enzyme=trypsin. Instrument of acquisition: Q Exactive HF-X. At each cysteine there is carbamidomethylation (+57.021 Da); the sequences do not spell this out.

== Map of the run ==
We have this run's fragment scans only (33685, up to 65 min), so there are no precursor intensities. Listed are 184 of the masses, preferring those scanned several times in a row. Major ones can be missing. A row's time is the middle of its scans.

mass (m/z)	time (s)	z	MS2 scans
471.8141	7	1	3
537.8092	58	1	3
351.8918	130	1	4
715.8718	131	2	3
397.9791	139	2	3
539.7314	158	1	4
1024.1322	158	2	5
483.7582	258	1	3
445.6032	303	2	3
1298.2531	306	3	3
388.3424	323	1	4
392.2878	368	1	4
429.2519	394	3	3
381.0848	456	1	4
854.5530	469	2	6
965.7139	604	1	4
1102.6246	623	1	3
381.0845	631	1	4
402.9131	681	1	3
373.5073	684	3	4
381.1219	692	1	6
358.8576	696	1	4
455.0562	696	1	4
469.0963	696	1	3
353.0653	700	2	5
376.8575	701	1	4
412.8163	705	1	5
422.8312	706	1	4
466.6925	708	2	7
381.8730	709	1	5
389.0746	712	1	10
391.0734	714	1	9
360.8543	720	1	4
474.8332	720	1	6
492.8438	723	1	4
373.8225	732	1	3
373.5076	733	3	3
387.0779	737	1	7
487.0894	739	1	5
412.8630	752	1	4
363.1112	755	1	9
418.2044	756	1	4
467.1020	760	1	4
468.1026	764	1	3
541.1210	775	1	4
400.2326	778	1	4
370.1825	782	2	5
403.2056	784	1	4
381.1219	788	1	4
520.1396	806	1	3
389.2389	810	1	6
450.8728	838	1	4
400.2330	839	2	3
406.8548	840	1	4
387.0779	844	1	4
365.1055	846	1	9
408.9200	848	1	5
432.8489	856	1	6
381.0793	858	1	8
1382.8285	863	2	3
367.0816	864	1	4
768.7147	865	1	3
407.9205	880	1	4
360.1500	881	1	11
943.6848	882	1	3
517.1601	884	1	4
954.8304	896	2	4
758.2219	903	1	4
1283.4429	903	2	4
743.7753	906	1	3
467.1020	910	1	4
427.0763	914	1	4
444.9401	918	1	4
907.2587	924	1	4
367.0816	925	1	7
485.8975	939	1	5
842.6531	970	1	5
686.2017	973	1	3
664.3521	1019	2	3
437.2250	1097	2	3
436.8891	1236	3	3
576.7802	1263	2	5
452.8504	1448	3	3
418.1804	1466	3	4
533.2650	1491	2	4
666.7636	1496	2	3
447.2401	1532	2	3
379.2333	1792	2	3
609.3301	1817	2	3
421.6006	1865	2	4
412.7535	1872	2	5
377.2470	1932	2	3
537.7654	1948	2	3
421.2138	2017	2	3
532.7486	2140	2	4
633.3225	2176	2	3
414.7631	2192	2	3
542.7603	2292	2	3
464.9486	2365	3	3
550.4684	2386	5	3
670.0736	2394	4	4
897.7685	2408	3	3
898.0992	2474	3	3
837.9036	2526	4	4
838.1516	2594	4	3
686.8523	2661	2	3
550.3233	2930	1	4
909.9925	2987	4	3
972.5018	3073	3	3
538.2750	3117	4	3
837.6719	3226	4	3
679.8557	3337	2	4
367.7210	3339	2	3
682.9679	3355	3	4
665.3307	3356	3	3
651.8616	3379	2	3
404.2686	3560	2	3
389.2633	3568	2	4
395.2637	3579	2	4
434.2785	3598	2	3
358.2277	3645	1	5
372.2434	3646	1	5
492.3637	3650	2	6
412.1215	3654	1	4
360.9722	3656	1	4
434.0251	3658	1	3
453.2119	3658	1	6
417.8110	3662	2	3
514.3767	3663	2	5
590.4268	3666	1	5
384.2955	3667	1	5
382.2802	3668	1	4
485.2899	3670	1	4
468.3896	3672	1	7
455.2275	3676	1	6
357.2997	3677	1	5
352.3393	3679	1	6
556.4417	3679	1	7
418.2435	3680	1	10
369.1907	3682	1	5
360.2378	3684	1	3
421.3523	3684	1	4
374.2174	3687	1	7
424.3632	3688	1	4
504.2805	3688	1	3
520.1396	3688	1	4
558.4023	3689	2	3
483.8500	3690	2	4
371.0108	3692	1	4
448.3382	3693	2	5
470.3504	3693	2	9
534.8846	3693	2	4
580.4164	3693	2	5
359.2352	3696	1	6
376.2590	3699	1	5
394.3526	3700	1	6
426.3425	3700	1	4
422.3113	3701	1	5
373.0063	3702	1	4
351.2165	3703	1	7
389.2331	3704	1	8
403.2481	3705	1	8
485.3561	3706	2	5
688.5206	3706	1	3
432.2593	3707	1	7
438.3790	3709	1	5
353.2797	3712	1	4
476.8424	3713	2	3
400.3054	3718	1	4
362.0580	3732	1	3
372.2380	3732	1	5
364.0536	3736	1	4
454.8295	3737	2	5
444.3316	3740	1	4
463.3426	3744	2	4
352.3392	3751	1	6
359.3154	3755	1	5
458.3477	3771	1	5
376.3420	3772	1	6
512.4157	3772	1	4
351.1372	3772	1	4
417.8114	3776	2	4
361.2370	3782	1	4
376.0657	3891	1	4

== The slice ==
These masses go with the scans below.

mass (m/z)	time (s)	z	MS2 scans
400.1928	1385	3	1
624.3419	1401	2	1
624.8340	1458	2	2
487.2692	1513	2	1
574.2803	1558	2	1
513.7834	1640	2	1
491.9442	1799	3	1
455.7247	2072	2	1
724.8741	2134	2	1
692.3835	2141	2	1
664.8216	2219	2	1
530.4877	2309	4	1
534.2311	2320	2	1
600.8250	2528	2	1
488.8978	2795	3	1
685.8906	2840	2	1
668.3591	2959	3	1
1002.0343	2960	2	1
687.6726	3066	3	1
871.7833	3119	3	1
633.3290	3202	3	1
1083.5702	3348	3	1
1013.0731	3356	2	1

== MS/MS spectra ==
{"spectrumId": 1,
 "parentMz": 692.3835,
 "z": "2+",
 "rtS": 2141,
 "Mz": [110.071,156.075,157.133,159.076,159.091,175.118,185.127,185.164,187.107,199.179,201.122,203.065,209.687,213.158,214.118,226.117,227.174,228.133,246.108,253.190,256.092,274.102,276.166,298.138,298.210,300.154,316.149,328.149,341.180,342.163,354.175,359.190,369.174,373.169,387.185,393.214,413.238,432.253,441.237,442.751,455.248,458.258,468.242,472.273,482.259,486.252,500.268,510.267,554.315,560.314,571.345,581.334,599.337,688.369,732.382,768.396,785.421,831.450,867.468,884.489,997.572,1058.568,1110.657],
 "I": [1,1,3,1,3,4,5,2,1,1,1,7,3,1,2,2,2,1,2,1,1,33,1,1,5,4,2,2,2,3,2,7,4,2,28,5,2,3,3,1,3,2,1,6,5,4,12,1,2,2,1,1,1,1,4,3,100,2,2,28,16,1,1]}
Candidates, best first:
1. SDALLVPQQGVTR	99%
Fragment annotation:
y(7)	785.421
b(3)	274.102
y(8)	884.489
b(4)	387.185
y(9)	997.572
b(5)	500.268
b(2)	203.065
a(4)	359.190
a(5)	472.273
y(7)(2+)	393.214
int ALL	298.210
b(5)-H2O	482.259
int AL	185.127
b(4)-H2O	369.174
y(1)	175.118
int DAL	300.154
y(7)-NH3	768.396
y(4)	432.253
int AL-CO	157.133
int LL	227.174
int DALL	413.238
y(5)	560.314
int PQQ	354.175
a(3)	246.108
int LV-CO	185.164
y(8)-NH3	867.468
int PQ	226.117
y(2)	276.166
b(3)-H2O	256.092
y(6)	688.369
a(6)	571.345
y(10)	1110.657
int LL-CO	199.179
int LV	213.158
b(6)	599.337
y(8)(2+)	442.751
int PQQGV	510.267
int VT	201.122

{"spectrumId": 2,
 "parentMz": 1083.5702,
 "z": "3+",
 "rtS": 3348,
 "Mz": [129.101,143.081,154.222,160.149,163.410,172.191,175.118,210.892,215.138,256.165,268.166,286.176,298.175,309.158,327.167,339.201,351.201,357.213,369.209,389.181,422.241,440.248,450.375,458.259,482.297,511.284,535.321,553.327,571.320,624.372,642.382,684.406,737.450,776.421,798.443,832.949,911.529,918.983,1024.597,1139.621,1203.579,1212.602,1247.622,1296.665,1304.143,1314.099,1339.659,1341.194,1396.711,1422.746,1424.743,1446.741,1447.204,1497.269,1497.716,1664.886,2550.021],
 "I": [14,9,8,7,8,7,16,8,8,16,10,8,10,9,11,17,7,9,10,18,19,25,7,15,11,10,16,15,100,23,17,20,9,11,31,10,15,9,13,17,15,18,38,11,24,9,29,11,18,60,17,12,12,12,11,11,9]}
Candidates, best first:
1. AALTTLALAQEESLGDNKPADDLLNLPGLER	99%
Fragment annotation:
y(5)	571.320
y(13)	1422.746
y(23)(2+)	1247.622
y(7)	798.443
y(25)(2+)	1339.659
b(5)-H2O	440.248
y(24)(2+)	1304.143
b(7)-H2O	624.372
y(6)	684.406
y(10)	1139.621
b(4)-H2O	339.201
b(7)	642.382
b(3)	256.165
y(1)	175.118
b(5)	458.259
y(22)-NH3(2+)	1203.579
y(8)	911.529
b(6)-H2O	553.327
y(9)	1024.597
y(28)(2+)	1497.269
y(27)(2+)	1446.741
y(15)	1664.886
int LPG	268.166
y(15)(2+)	832.949
b(2)	143.081
b(8)-H2O	737.450
b(4)	357.213
y(17)(2+)	918.983
int LT	215.138
int ALT	286.176

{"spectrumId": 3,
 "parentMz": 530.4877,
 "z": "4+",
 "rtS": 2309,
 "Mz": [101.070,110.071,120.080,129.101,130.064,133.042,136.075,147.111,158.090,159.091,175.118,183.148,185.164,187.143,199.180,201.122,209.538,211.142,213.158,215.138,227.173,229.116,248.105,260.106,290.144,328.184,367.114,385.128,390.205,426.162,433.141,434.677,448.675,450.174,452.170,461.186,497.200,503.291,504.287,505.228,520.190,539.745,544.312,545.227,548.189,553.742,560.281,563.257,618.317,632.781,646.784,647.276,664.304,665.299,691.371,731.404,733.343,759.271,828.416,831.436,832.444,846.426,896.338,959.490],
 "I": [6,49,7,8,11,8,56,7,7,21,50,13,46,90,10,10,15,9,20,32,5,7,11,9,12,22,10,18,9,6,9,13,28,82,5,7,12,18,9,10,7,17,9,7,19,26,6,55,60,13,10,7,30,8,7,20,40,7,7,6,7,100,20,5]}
Candidates, best first:
1. CSHYPNHPLWYTLCDR	99%
Fragment annotation:
y(3)	450.174
immonium Y	136.075
y(4)	563.257
y(1)	175.118
immonium H	110.071
y(5)	664.304
b(7)(2+)	448.675
b(9)(2+)	553.742
immonium W	159.091
b(7)	896.338
b(4)	548.189
b(3)	385.128
int PL-CO	183.148
y(2)	290.144
b(8)(2+)	497.200
b(3)-H2O	367.114
b(10)(2+)	646.784
int PL	211.142
a(1)	133.042
y(1)-NH3	158.090
b(9)-NH3(2+)	545.227
y(5)-NH3	647.276
int PLWY	560.281
Likely also present: TLLDIDNTR, charge 2, m/z 530.79; its peaks: b(2) 215.138, y(3) 390.205, y(5) 618.317, y(6) 733.343, y(7) 846.426

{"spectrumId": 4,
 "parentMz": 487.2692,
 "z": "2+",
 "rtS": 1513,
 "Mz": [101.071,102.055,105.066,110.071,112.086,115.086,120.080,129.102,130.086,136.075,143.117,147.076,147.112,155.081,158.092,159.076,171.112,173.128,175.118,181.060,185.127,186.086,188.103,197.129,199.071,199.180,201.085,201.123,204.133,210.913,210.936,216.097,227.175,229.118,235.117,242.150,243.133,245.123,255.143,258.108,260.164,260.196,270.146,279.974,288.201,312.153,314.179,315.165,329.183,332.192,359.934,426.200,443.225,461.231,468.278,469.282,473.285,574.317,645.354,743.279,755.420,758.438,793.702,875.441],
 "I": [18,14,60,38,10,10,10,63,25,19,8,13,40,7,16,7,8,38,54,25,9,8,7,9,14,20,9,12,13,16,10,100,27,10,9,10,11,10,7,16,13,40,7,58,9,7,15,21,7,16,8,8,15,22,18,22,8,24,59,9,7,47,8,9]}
Candidates, best first:
1. SQLAIEQGK	99%
Fragment annotation:
b(2)	216.097
y(1)-H2O	129.102
y(6)	645.354
y(7)	758.438
y(1)	147.112
y(1)-NH3	130.086
y(5)	574.317
y(4)	461.231
y(3)-NH3	315.165
immonium Q	101.071
y(3)	332.192
y(6)-H2O(2+)	314.179
y(4)-H2O	443.225
immonium E	102.055
b(2)-NH3	199.071
y(2)	204.133
b(3)	329.183
a(2)	188.103
b(3)-NH3	312.153

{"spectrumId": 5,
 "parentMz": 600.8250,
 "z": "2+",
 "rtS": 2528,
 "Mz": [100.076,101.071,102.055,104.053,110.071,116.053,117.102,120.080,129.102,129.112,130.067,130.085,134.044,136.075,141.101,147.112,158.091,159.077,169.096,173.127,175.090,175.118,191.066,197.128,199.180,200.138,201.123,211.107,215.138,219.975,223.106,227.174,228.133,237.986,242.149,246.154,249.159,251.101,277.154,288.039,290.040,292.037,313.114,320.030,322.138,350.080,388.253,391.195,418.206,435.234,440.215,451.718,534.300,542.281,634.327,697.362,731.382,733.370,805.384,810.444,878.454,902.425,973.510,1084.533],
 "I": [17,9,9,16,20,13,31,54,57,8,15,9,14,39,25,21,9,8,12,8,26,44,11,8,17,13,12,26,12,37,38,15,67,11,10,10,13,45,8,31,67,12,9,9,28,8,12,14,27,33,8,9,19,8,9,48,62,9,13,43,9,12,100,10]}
Candidates, best first:
1. VQYLYVPYR	99%
Fragment annotation:
y(7)	973.510
b(2)	228.133
y(5)	697.362
y(1)	175.118
y(6)	810.444
immonium Y	136.075
y(3)	435.234
y(3)-NH3	418.206
b(2)-NH3	211.107
y(4)	534.300
b(3)	391.195
a(2)	200.138
y(8)-NH3	1084.533
y(1)-NH3	158.091
immonium Q	101.071
immonium R	129.112
int YLY	440.215

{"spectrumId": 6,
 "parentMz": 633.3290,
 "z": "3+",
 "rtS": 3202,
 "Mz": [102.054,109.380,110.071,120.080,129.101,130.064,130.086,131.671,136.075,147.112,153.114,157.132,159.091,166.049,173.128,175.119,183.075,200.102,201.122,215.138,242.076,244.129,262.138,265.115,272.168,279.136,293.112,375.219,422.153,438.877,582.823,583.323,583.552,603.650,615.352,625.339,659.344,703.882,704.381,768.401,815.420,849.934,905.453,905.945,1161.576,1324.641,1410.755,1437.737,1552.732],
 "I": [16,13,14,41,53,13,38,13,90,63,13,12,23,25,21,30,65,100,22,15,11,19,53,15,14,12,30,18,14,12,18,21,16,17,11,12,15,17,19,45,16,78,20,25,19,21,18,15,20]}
Candidates, best first: no peptide assigned

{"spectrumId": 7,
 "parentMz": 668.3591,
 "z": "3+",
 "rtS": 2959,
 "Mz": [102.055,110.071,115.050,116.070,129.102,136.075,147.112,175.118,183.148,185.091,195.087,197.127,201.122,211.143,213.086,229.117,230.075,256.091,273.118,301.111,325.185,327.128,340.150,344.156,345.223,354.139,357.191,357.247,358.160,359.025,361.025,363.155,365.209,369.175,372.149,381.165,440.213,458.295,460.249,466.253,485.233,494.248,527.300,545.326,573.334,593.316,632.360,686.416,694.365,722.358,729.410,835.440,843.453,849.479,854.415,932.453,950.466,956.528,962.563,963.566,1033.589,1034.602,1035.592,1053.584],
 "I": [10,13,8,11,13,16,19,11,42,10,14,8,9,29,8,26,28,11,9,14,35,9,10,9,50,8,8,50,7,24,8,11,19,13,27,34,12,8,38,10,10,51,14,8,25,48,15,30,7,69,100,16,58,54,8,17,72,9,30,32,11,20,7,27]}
Candidates, best first:
1. HGWIVEIDPLNPSSTPIK	99%
Fragment annotation:
y(7)	729.410
b(8)	950.466
b(6)	722.358
y(8)	843.453
b(4)	494.248
y(3)	357.247
b(5)	593.316
int PL-CO	183.148
int PLN	325.185
b(3)	381.165
int PL	211.143
y(10)	1053.584
int VE	229.117
y(7)(2+)	365.209
y(1)	147.112
b(8)-H2O	932.453
b(7)	835.440
y(6)	632.360
b(2)	195.087
y(10)(2+)	527.300
immonium H	110.071
y(1)-H2O	129.102
int DPLN	440.213
b(3)-H2O	363.155
int EID-H2O	340.150
a(4)	466.253
int PS	185.091
immonium E	102.055
int VE-CO	201.122
y(9)	956.528
int GWI	357.191
y(5)	545.326
y(4)	458.295
int DP	213.086
a(6)	694.365
int EID	358.160

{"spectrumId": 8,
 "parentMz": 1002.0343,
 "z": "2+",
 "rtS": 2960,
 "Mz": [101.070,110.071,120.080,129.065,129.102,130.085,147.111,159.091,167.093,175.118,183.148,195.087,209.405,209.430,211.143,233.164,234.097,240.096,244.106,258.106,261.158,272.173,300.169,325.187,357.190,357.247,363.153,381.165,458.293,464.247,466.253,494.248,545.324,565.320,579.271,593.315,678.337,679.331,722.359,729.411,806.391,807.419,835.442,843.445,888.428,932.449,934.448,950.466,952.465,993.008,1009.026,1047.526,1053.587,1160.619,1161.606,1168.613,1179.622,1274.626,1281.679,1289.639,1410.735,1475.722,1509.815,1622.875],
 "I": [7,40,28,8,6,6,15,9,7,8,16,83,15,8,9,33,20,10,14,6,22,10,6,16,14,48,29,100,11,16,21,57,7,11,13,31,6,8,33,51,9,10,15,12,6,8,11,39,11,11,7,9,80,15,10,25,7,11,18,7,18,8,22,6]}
Same neutral mass as scan 7, at another charge and at about the same time. The peaks in common include scan 7's b(8), y(1), y(3), y(4), y(5), y(7), y(8) and y(10).
Candidates, best first:
1. HGWIVEIDPLNPSSTPIK	99%
Fragment annotation:
b(3)	381.165
b(2)	195.087
y(10)	1053.587
b(4)	494.248
y(7)	729.411
y(3)	357.247
immonium H	110.071
b(8)	950.466
b(6)	722.359
b(5)	593.315
b(3)-H2O	363.153
y(11)	1168.613
y(14)	1509.815
a(4)	466.253
y(13)	1410.735
y(12)	1281.679
int PLN	325.187
int PL-CO	183.148
b(7)	835.442
b(10)	1160.619
y(1)	147.111
int GW	244.106
int GWI	357.190
y(8)	843.445
prec-H2O(2+)	993.008
b(11)	1274.626
a(5)	565.320
y(4)	458.293
int WI-CO	272.173
int PL	211.143
b(9)	1047.526
immonium W	159.091
b(8)-H2O	932.449
y(5)	545.324
a(2)	167.093
y(1)-H2O	129.102
y(1)-NH3	130.085
int WI	300.169
y(15)	1622.875

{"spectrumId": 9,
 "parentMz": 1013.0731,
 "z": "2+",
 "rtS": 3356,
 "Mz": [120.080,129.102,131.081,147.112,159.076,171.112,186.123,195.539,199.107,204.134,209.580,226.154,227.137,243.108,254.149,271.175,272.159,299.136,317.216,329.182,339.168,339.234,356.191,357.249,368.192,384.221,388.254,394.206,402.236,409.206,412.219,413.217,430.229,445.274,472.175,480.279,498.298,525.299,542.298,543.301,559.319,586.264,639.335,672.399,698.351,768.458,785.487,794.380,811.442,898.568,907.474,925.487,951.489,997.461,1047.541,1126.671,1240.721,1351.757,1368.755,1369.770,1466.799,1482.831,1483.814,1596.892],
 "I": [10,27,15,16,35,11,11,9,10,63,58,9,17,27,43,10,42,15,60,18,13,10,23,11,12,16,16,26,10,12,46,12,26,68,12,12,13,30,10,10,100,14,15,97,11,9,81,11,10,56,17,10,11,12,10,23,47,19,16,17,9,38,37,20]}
Candidates, best first:
1. SALGTLNQNDLLLLNGALGK	99%
Fragment annotation:
y(6)	559.319
y(7)	672.399
y(8)	785.487
y(5)	445.274
y(2)	204.134
y(3)	317.216
y(9)	898.568
y(12)	1240.721
b(5)-H2O	412.219
b(3)-H2O	254.149
b(3)	272.159
y(14)	1482.831
b(2)	159.076
b(6)-H2O	525.299
int NQ	243.108
y(1)-H2O	129.102
b(5)	430.229
y(11)	1126.671
int LNQ	356.191
y(13)-NH3	1351.757
b(4)	329.182
y(1)	147.112
y(4)	388.254
b(7)-H2O	639.335
a(2)	131.081
int NQND	472.175
b(10)-NH3	997.461
int LG	171.112
y(2)-H2O	186.123
y(6)-NH3	542.298
a(5)	402.236
b(14)	1466.799
y(8)-NH3	768.458

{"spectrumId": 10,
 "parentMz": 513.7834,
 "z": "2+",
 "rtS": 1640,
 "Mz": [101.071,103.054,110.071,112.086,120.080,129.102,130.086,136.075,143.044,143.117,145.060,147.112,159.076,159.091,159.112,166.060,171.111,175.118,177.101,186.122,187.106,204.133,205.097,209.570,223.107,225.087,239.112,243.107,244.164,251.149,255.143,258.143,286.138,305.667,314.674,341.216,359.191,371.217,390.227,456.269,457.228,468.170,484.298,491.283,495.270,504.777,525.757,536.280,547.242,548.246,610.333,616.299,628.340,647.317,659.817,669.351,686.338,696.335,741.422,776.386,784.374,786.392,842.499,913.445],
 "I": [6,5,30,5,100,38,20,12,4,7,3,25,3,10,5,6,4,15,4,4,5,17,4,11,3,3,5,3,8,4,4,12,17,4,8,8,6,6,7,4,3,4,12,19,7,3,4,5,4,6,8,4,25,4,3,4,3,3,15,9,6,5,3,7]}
Candidates, best first:
1. N(+0.98)GIIHTSVGK	99%
Fragment annotation:
y(1)-H2O	129.102
immonium H	110.071
y(1)	147.112
y(6)	628.340
y(1)-NH3	130.086
y(5)	491.283
y(2)	204.133
b(3)	286.138
y(7)	741.422
a(3)	258.143
y(6)-H2O	610.333
y(6)(2+)	314.674
y(4)	390.227
y(7)(2+)	371.217
b(5)	536.280
y(2)-NH3	187.106
y(2)-H2O	186.122
y(9)(2+)	456.269
y(6)-H2O(2+)	305.667
prec-H2O(2+)	504.777
a(2)	145.060

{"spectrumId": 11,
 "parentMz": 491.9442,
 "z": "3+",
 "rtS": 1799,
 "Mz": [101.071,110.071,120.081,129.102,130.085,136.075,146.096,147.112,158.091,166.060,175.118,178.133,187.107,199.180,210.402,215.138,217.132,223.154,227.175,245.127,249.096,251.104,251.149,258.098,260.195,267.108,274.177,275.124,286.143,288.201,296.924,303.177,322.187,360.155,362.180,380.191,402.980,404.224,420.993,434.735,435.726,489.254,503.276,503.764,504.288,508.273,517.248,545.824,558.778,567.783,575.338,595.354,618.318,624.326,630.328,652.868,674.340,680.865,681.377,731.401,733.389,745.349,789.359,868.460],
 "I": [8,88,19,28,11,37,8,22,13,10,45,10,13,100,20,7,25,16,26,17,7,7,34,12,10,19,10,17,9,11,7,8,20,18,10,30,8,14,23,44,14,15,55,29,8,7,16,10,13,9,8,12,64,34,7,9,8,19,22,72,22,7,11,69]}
Candidates, best first:
1. IILEHHIDVTGAR	99%
Fragment annotation:
a(2)	199.180
immonium H	110.071
y(7)	731.401
y(8)	868.460
y(6)	618.318
y(1)	175.118
y(8)(2+)	434.735
int HI	251.149
y(11)(2+)	624.326
int LEH	380.191
b(2)	227.175
y(12)(2+)	680.865
int EH	267.108
int HH	275.124
int LEHH	517.248
int HI-CO	223.154
y(4)	404.224
y(10)-H2O(2+)	558.778
y(1)-NH3	158.091
int LEH-H2O	362.180
y(10)(2+)	567.783
y(3)	303.177
int EH-H2O	249.096

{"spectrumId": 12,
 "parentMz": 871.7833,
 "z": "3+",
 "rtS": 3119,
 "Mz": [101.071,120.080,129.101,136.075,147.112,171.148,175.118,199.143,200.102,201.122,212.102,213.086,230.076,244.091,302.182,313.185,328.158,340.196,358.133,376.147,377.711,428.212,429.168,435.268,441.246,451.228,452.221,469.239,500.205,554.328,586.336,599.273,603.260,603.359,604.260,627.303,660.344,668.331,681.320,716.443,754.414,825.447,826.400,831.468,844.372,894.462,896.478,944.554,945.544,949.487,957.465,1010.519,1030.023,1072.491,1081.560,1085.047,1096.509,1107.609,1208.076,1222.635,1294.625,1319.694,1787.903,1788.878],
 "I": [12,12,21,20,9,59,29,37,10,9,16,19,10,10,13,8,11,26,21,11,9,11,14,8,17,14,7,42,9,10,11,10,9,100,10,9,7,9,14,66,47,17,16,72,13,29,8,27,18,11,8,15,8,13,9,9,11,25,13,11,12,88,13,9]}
Candidates, best first:
1. VVNDQAAQPNKEPDYLDIPAFLR	99%
Fragment annotation:
y(5)	603.359
y(11)	1319.694
y(7)	831.468
y(6)	716.443
a(2)	171.148
int PNKE	469.239
b(2)	199.143
y(15)(2+)	894.462
y(1)	175.118
y(8)	944.554
int PNK	340.196
y(9)	1107.609
int NDQ	358.133
immonium Y	136.075
int PD	213.086
int PN	212.102
b(8)	826.400
int NDQA	429.168
b(7)-NH3	681.320
y(15)	1787.903
y(21)(2+)	1208.076
y(5)(2+)	302.182
b(12)	1294.625
immonium Q	101.071
immonium F	120.080
b(4)	428.212
int PDY	376.147
y(10)	1222.635
y(5)-NH3	586.336
y(16)-H2O(2+)	949.487
int PDYLD	604.260
int DQ	244.091
int QA	200.102
int ND	230.076
b(6)	627.303
y(19)-NH3(2+)	1085.047
b(3)	313.185
y(3)	435.268
y(11)(2+)	660.344

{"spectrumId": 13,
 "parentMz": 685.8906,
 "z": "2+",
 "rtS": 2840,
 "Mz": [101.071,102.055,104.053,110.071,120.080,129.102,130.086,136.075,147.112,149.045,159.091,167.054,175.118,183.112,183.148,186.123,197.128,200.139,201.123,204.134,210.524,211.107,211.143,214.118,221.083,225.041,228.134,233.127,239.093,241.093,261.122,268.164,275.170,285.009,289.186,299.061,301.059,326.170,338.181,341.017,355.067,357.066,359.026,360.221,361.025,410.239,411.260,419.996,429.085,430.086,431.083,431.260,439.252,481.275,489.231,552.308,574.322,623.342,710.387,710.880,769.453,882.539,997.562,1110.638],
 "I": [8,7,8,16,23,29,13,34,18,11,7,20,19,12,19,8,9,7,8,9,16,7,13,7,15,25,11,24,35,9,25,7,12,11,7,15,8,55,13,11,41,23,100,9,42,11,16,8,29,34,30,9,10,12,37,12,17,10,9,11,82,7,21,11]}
Candidates, best first:
1. YPIDIPAVAAAAAK	99%
Fragment annotation:
y(9)	769.453
int PID	326.170
b(4)	489.231
immonium Y	136.075
y(1)-H2O	129.102
b(2)	261.122
a(2)	233.127
y(11)	997.562
y(1)	147.112
y(1)-NH3	130.086
int PAVAAA	481.275
y(12)	1110.638
int PAVAA	410.239
int PIDI	439.252
y(4)	360.221
y(5)	431.260
y(2)-NH3	201.123
int AAA	214.118
y(10)	882.539
int PAV	268.164
y(2)-H2O	200.139
y(3)	289.186

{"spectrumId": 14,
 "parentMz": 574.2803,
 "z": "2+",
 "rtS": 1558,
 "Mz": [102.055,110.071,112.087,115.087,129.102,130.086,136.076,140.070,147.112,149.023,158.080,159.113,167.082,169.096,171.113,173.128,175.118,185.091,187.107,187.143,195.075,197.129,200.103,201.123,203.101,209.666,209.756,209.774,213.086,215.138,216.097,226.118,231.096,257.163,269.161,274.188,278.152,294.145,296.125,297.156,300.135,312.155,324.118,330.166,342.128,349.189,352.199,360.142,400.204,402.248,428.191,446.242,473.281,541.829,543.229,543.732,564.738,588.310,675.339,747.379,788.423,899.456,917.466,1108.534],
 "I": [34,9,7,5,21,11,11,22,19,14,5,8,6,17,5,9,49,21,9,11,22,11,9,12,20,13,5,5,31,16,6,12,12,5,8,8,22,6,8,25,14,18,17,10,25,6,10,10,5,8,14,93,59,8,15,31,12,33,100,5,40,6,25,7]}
Candidates, best first:
1. ETELSDAQVR	90%
Fragment annotation:
y(6)	675.339
y(4)	473.281
y(1)	175.118
y(7)	788.423
a(1)	102.055
y(5)	588.310
b(2)-H2O	213.086
b(3)-H2O	342.128
y(8)	917.466
a(2)	203.101
int ELS-H2O	312.155
int LS	201.123
b(2)	231.096
int ELS	330.166
b(3)	360.142
int LS-CO	173.128
int AQ	200.103
y(2)	274.188
y(3)	402.248
immonium R-NH3	112.087
y(8)-H2O	899.456
y(2)-NH3	257.163

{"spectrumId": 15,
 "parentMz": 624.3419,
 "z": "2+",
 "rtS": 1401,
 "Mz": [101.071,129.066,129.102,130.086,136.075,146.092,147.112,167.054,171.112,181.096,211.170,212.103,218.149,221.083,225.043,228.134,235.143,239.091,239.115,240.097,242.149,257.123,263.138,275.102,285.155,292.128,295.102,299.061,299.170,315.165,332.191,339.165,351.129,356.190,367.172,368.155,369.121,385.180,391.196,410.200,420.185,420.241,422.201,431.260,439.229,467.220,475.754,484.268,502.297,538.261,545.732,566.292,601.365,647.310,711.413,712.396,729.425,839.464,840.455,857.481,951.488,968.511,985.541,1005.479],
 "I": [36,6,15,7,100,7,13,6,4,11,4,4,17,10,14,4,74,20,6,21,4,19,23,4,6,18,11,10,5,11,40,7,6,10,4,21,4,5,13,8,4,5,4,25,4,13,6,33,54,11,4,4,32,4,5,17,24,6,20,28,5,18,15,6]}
Candidates, best first:
1. VYQQQVAVNAK	99%
Fragment annotation:
immonium Y	136.075
a(2)	235.143
y(5)	502.297
y(3)	332.191
immonium Q	101.071
y(6)	601.365
y(8)	857.481
y(4)	431.260
y(7)	729.425
b(2)	263.138
y(8)-NH3	840.455
int QQ	257.123
int YQ	292.128
y(9)-NH3	968.511
y(2)	218.149
y(7)-NH3	712.396
y(9)	985.541
y(1)-H2O	129.102
y(1)	147.112
b(3)	391.196
y(3)-NH3	315.165
int QQV	356.190
y(1)-NH3	130.086
int AVN	285.155
int QQQ	385.180
int QVA	299.170
y(10)-NH3(2+)	566.292
int YQQ	420.185
b(5)	647.310
int VA	171.112
int QV	228.134

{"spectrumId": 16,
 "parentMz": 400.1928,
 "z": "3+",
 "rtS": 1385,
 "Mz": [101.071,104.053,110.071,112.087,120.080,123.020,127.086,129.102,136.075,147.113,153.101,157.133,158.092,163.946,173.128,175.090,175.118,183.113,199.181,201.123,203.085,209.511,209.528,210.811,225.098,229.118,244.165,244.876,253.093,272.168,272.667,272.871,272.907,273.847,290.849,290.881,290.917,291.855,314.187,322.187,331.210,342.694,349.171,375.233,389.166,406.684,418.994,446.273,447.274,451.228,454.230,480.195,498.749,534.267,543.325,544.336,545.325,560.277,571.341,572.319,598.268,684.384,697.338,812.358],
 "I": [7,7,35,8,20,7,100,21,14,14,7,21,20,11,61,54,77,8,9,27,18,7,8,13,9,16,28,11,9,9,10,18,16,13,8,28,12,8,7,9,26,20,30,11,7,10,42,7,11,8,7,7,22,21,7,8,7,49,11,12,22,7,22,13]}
Candidates, best first:
1. AMALDHGGDGVR	99%
Fragment annotation:
y(1)	175.118
a(2)	175.090
y(6)	560.277
immonium H	110.071
y(7)(2+)	349.171
y(3)	331.210
y(10)(2+)	498.749
y(7)	697.338
y(1)-NH3	158.092
b(2)	203.085
y(8)	812.358
y(8)(2+)	406.684
immonium R-NH3	112.087
y(9)-H2O(2+)	454.230
y(3)-NH3	314.187
immonium M	104.053

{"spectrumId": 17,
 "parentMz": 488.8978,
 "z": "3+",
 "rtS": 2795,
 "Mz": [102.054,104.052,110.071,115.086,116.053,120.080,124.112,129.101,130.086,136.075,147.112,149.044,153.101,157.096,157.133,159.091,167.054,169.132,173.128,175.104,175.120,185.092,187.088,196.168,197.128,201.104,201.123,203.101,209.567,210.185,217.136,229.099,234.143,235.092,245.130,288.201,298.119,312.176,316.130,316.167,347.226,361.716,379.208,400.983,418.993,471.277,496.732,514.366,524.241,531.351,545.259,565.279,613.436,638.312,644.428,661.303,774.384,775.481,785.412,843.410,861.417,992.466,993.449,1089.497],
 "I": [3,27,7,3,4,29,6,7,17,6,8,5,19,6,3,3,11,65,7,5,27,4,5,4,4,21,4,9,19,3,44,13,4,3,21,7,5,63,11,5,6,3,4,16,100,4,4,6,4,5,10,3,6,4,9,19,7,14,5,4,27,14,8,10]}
Candidates, best first:
1. LMMPMSLSFDHR	99%
Fragment annotation:
y(2)	312.176
a(2)	217.136
immonium F	120.080
y(7)	861.417
immonium M	104.052
y(1)	175.120
b(2)	245.130
y(5)	661.303
y(8)	992.466
int PMS	316.130
y(9)	1089.497
y(9)(2+)	545.259
y(6)	774.384
immonium H	110.071
int PMS-H2O	298.119
y(8)(2+)	496.732
y(7)-H2O	843.410

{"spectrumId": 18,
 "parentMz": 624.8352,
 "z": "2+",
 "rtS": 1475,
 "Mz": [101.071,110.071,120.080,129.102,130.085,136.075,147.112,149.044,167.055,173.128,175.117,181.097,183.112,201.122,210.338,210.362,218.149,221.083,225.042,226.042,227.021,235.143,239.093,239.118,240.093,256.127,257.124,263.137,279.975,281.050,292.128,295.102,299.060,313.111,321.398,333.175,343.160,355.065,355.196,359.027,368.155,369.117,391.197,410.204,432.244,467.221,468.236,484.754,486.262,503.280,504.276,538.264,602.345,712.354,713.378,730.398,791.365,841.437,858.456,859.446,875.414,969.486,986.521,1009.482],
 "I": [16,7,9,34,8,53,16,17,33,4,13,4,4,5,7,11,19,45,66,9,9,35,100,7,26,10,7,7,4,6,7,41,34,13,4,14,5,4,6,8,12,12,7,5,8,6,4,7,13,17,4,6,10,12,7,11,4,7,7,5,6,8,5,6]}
Against scan 15, this peptide measures about 0.99 Da heavier. Recurring here: scan 15's b(2), b(3), y(1) and y(2). Moved by the same mass: scan 15's y(3) to 333.175, y(4) to 432.244, y(5) to 503.280, y(6) to 602.345, y(7) to 730.398.
Candidates, best first:
1. VYQQQVAVN(+0.98)AK	99%
Fragment annotation:
immonium Y	136.075
a(2)	235.143
y(1)-H2O	129.102
y(2)	218.149
y(5)	503.280
y(1)	147.112
immonium Q	101.071
y(3)	333.175
y(5)-NH3	486.262
y(7)	730.398
y(6)	602.345
y(1)-NH3	130.085
y(4)	432.244
y(9)-NH3	969.486
b(2)	263.137
b(3)	391.197
y(8)-NH3	841.437
y(7)-NH3	713.378
y(8)	858.456
y(9)	986.521
y(2)-NH3	201.122

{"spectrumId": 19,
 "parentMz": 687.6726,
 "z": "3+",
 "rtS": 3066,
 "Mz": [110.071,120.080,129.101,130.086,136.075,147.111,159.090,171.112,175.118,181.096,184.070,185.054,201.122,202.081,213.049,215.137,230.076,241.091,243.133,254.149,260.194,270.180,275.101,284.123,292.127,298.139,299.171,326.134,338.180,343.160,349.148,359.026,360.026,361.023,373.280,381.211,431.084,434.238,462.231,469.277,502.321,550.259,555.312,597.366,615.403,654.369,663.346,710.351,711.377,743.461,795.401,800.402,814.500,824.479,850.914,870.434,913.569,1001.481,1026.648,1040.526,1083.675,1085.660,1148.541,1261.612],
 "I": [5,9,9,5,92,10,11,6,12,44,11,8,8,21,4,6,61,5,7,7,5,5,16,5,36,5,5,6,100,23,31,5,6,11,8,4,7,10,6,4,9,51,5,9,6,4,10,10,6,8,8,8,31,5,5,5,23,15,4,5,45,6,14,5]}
Candidates, best first:
1. NDIEGLGTLFSNHIPDYR	99%
Fragment annotation:
y(2)	338.180
immonium Y	136.075
b(2)	230.076
y(4)	550.259
b(3)	343.160
a(2)	202.081
y(8)	1001.481
y(9)	1148.541
y(1)	175.118
y(5)	663.346
y(12)(2+)	710.351
immonium F	120.080
y(14)(2+)	795.401
y(6)	800.402
int IE	243.133
int GL	171.112
b(3)-NH3	326.134
int TL	215.137
y(15)-H2O(2+)	850.914
b(12)	1261.612
immonium H	110.071
b(2)-NH3	213.049
Likely also present: YQGLVAQIELLK, charge 2, m/z 687.90; its peaks: y(1) 147.111, y(2) 260.194, b(2) 292.127, b(3) 349.148, y(3) 373.280, b(4) 462.231, y(4) 502.321, y(5) 615.403, y(6) 743.461, y(7) 814.500, y(8) 913.569, y(9) 1026.648, y(10) 1083.675

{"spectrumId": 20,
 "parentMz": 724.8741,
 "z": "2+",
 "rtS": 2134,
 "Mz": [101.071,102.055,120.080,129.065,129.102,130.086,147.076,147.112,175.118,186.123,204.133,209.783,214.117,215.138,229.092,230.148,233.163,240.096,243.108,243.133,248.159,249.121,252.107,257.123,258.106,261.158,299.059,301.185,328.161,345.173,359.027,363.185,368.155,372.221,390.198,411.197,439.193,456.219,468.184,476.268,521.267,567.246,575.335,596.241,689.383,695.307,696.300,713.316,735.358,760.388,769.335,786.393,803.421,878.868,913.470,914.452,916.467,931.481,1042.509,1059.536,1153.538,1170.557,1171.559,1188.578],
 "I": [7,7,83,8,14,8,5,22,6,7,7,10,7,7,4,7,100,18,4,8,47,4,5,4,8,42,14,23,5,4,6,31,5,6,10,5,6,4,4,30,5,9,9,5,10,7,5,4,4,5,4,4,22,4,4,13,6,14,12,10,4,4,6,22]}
Candidates, best first:
1. FLEQLEEQEKR	98%
Fragment annotation:
a(2)	233.163
immonium F	120.080
b(2)	261.158
y(9)	1188.578
int EQ-H2O	240.096
y(7)	931.481
y(7)-NH3	914.452
y(8)-NH3	1042.509
y(8)	1059.536
b(3)	390.198
int LE	243.133
int EQ	258.106
immonium Q	101.071
immonium E	102.055
int LE-CO	215.138
y(9)-NH3	1171.559
y(1)	175.118
b(6)	760.388
y(8)-H2O(2+)	521.267
y(7)-H2O	913.470

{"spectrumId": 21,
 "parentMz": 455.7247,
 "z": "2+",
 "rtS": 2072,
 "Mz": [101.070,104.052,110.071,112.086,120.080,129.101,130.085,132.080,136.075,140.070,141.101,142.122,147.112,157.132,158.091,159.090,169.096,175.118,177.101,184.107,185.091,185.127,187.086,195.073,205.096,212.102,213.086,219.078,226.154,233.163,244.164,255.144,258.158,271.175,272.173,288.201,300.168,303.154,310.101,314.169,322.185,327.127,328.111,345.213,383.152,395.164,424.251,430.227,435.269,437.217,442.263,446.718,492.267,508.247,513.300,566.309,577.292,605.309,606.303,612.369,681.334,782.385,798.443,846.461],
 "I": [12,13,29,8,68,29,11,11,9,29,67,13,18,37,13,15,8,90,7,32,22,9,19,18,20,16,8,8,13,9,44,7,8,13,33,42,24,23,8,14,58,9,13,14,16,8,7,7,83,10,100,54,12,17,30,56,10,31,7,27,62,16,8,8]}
Candidates, best first:
1. FGTPADFR	95%
Fragment annotation:
y(1)	175.118
immonium F	120.080
y(2)	322.185
prec-H2O(2+)	446.718
y(5)(2+)	303.154
b(2)	205.096
b(2)-H2O	187.086
y(4)	508.247
y(1)-NH3	158.091
y(3)	437.217
immonium R-NH3	112.086
a(2)	177.101
Likely also present: LWVAPPTK, charge 2, m/z 456.27; its peaks: y(1) 147.112, b(2) 300.168, y(3) 345.213, y(4) 442.263, y(5) 513.300, y(6) 612.369, y(7) 798.443

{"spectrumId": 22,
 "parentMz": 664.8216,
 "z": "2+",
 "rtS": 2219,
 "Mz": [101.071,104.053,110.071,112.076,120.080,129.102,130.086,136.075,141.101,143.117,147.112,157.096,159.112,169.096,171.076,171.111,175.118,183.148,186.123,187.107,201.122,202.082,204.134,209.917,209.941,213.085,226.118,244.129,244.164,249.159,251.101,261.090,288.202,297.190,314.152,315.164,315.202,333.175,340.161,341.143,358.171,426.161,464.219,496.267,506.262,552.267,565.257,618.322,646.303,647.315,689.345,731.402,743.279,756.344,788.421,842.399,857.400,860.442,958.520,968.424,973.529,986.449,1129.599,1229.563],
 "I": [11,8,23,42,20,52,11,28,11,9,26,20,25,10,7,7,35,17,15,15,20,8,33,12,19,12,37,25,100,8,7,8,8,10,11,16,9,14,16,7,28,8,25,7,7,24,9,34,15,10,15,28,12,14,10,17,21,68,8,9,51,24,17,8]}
Candidates, best first:
1. VGSVETSYFDPK	99%
Fragment annotation:
y(2)	244.164
a(2)	129.102
b(3)-H2O	226.118
immonium Y	136.075
y(1)	147.112
b(3)	244.129
y(8)	986.449
y(7)	857.400
b(2)	157.096
immonium F	120.080
y(1)-NH3	130.086
y(8)-H2O	968.424
int YFD	426.161
y(11)	1229.563
y(4)	506.262

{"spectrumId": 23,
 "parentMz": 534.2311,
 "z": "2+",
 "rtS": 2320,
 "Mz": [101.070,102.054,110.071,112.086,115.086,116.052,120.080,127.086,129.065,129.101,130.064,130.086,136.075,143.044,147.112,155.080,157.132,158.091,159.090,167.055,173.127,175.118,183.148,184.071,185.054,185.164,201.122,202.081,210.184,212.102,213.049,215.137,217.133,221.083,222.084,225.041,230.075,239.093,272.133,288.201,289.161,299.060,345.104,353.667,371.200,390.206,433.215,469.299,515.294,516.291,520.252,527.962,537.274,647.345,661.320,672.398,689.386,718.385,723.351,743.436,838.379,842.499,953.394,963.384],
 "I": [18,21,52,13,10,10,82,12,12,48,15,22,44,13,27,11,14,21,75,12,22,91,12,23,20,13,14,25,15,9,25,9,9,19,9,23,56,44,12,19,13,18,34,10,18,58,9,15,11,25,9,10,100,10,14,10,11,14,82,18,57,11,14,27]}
Candidates, best first:
1. NDDWFTNR	99%
Fragment annotation:
y(4)	537.274
y(1)	175.118
immonium F	120.080
y(5)	723.351
immonium W	159.090
y(3)	390.206
y(6)	838.379
b(2)	230.075
b(3)	345.104
a(2)	202.081
b(2)-NH3	213.049
y(1)-NH3	158.091
y(2)	289.161
immonium R-NH3	112.086
y(2)-NH3	272.133
y(5)-NH3(2+)	353.667
y(4)-NH3	520.252

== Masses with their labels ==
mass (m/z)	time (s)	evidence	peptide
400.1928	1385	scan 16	AMALDHGGDGVR
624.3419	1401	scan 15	VYQQQVAVNAK
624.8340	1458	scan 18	VYQQQVAVN(+0.98)AK
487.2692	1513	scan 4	SQLAIEQGK
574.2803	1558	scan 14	ETELSDAQVR
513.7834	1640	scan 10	N(+0.98)GIIHTSVGK
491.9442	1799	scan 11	IILEHHIDVTGAR
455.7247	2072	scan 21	FGTPADFR
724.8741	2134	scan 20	FLEQLEEQEKR
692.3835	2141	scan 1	SDALLVPQQGVTR
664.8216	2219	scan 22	VGSVETSYFDPK
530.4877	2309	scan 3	CSHYPNHPLWYTLCDR
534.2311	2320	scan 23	NDDWFTNR
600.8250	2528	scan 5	VQYLYVPYR
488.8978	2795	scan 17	LMMPMSLSFDHR
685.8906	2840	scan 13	YPIDIPAVAAAAAK
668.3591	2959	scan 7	HGWIVEIDPLNPSSTPIK
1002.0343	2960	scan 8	HGWIVEIDPLNPSSTPIK
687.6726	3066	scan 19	NDIEGLGTLFSNHIPDYR
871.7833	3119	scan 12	VVNDQAAQPNKEPDYLDIPAFLR
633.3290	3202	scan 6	no label
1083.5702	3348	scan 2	AALTTLALAQEESLGDNKPADDLLNLPGLER
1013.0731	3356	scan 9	SALGTLNQNDLLLLNGALGK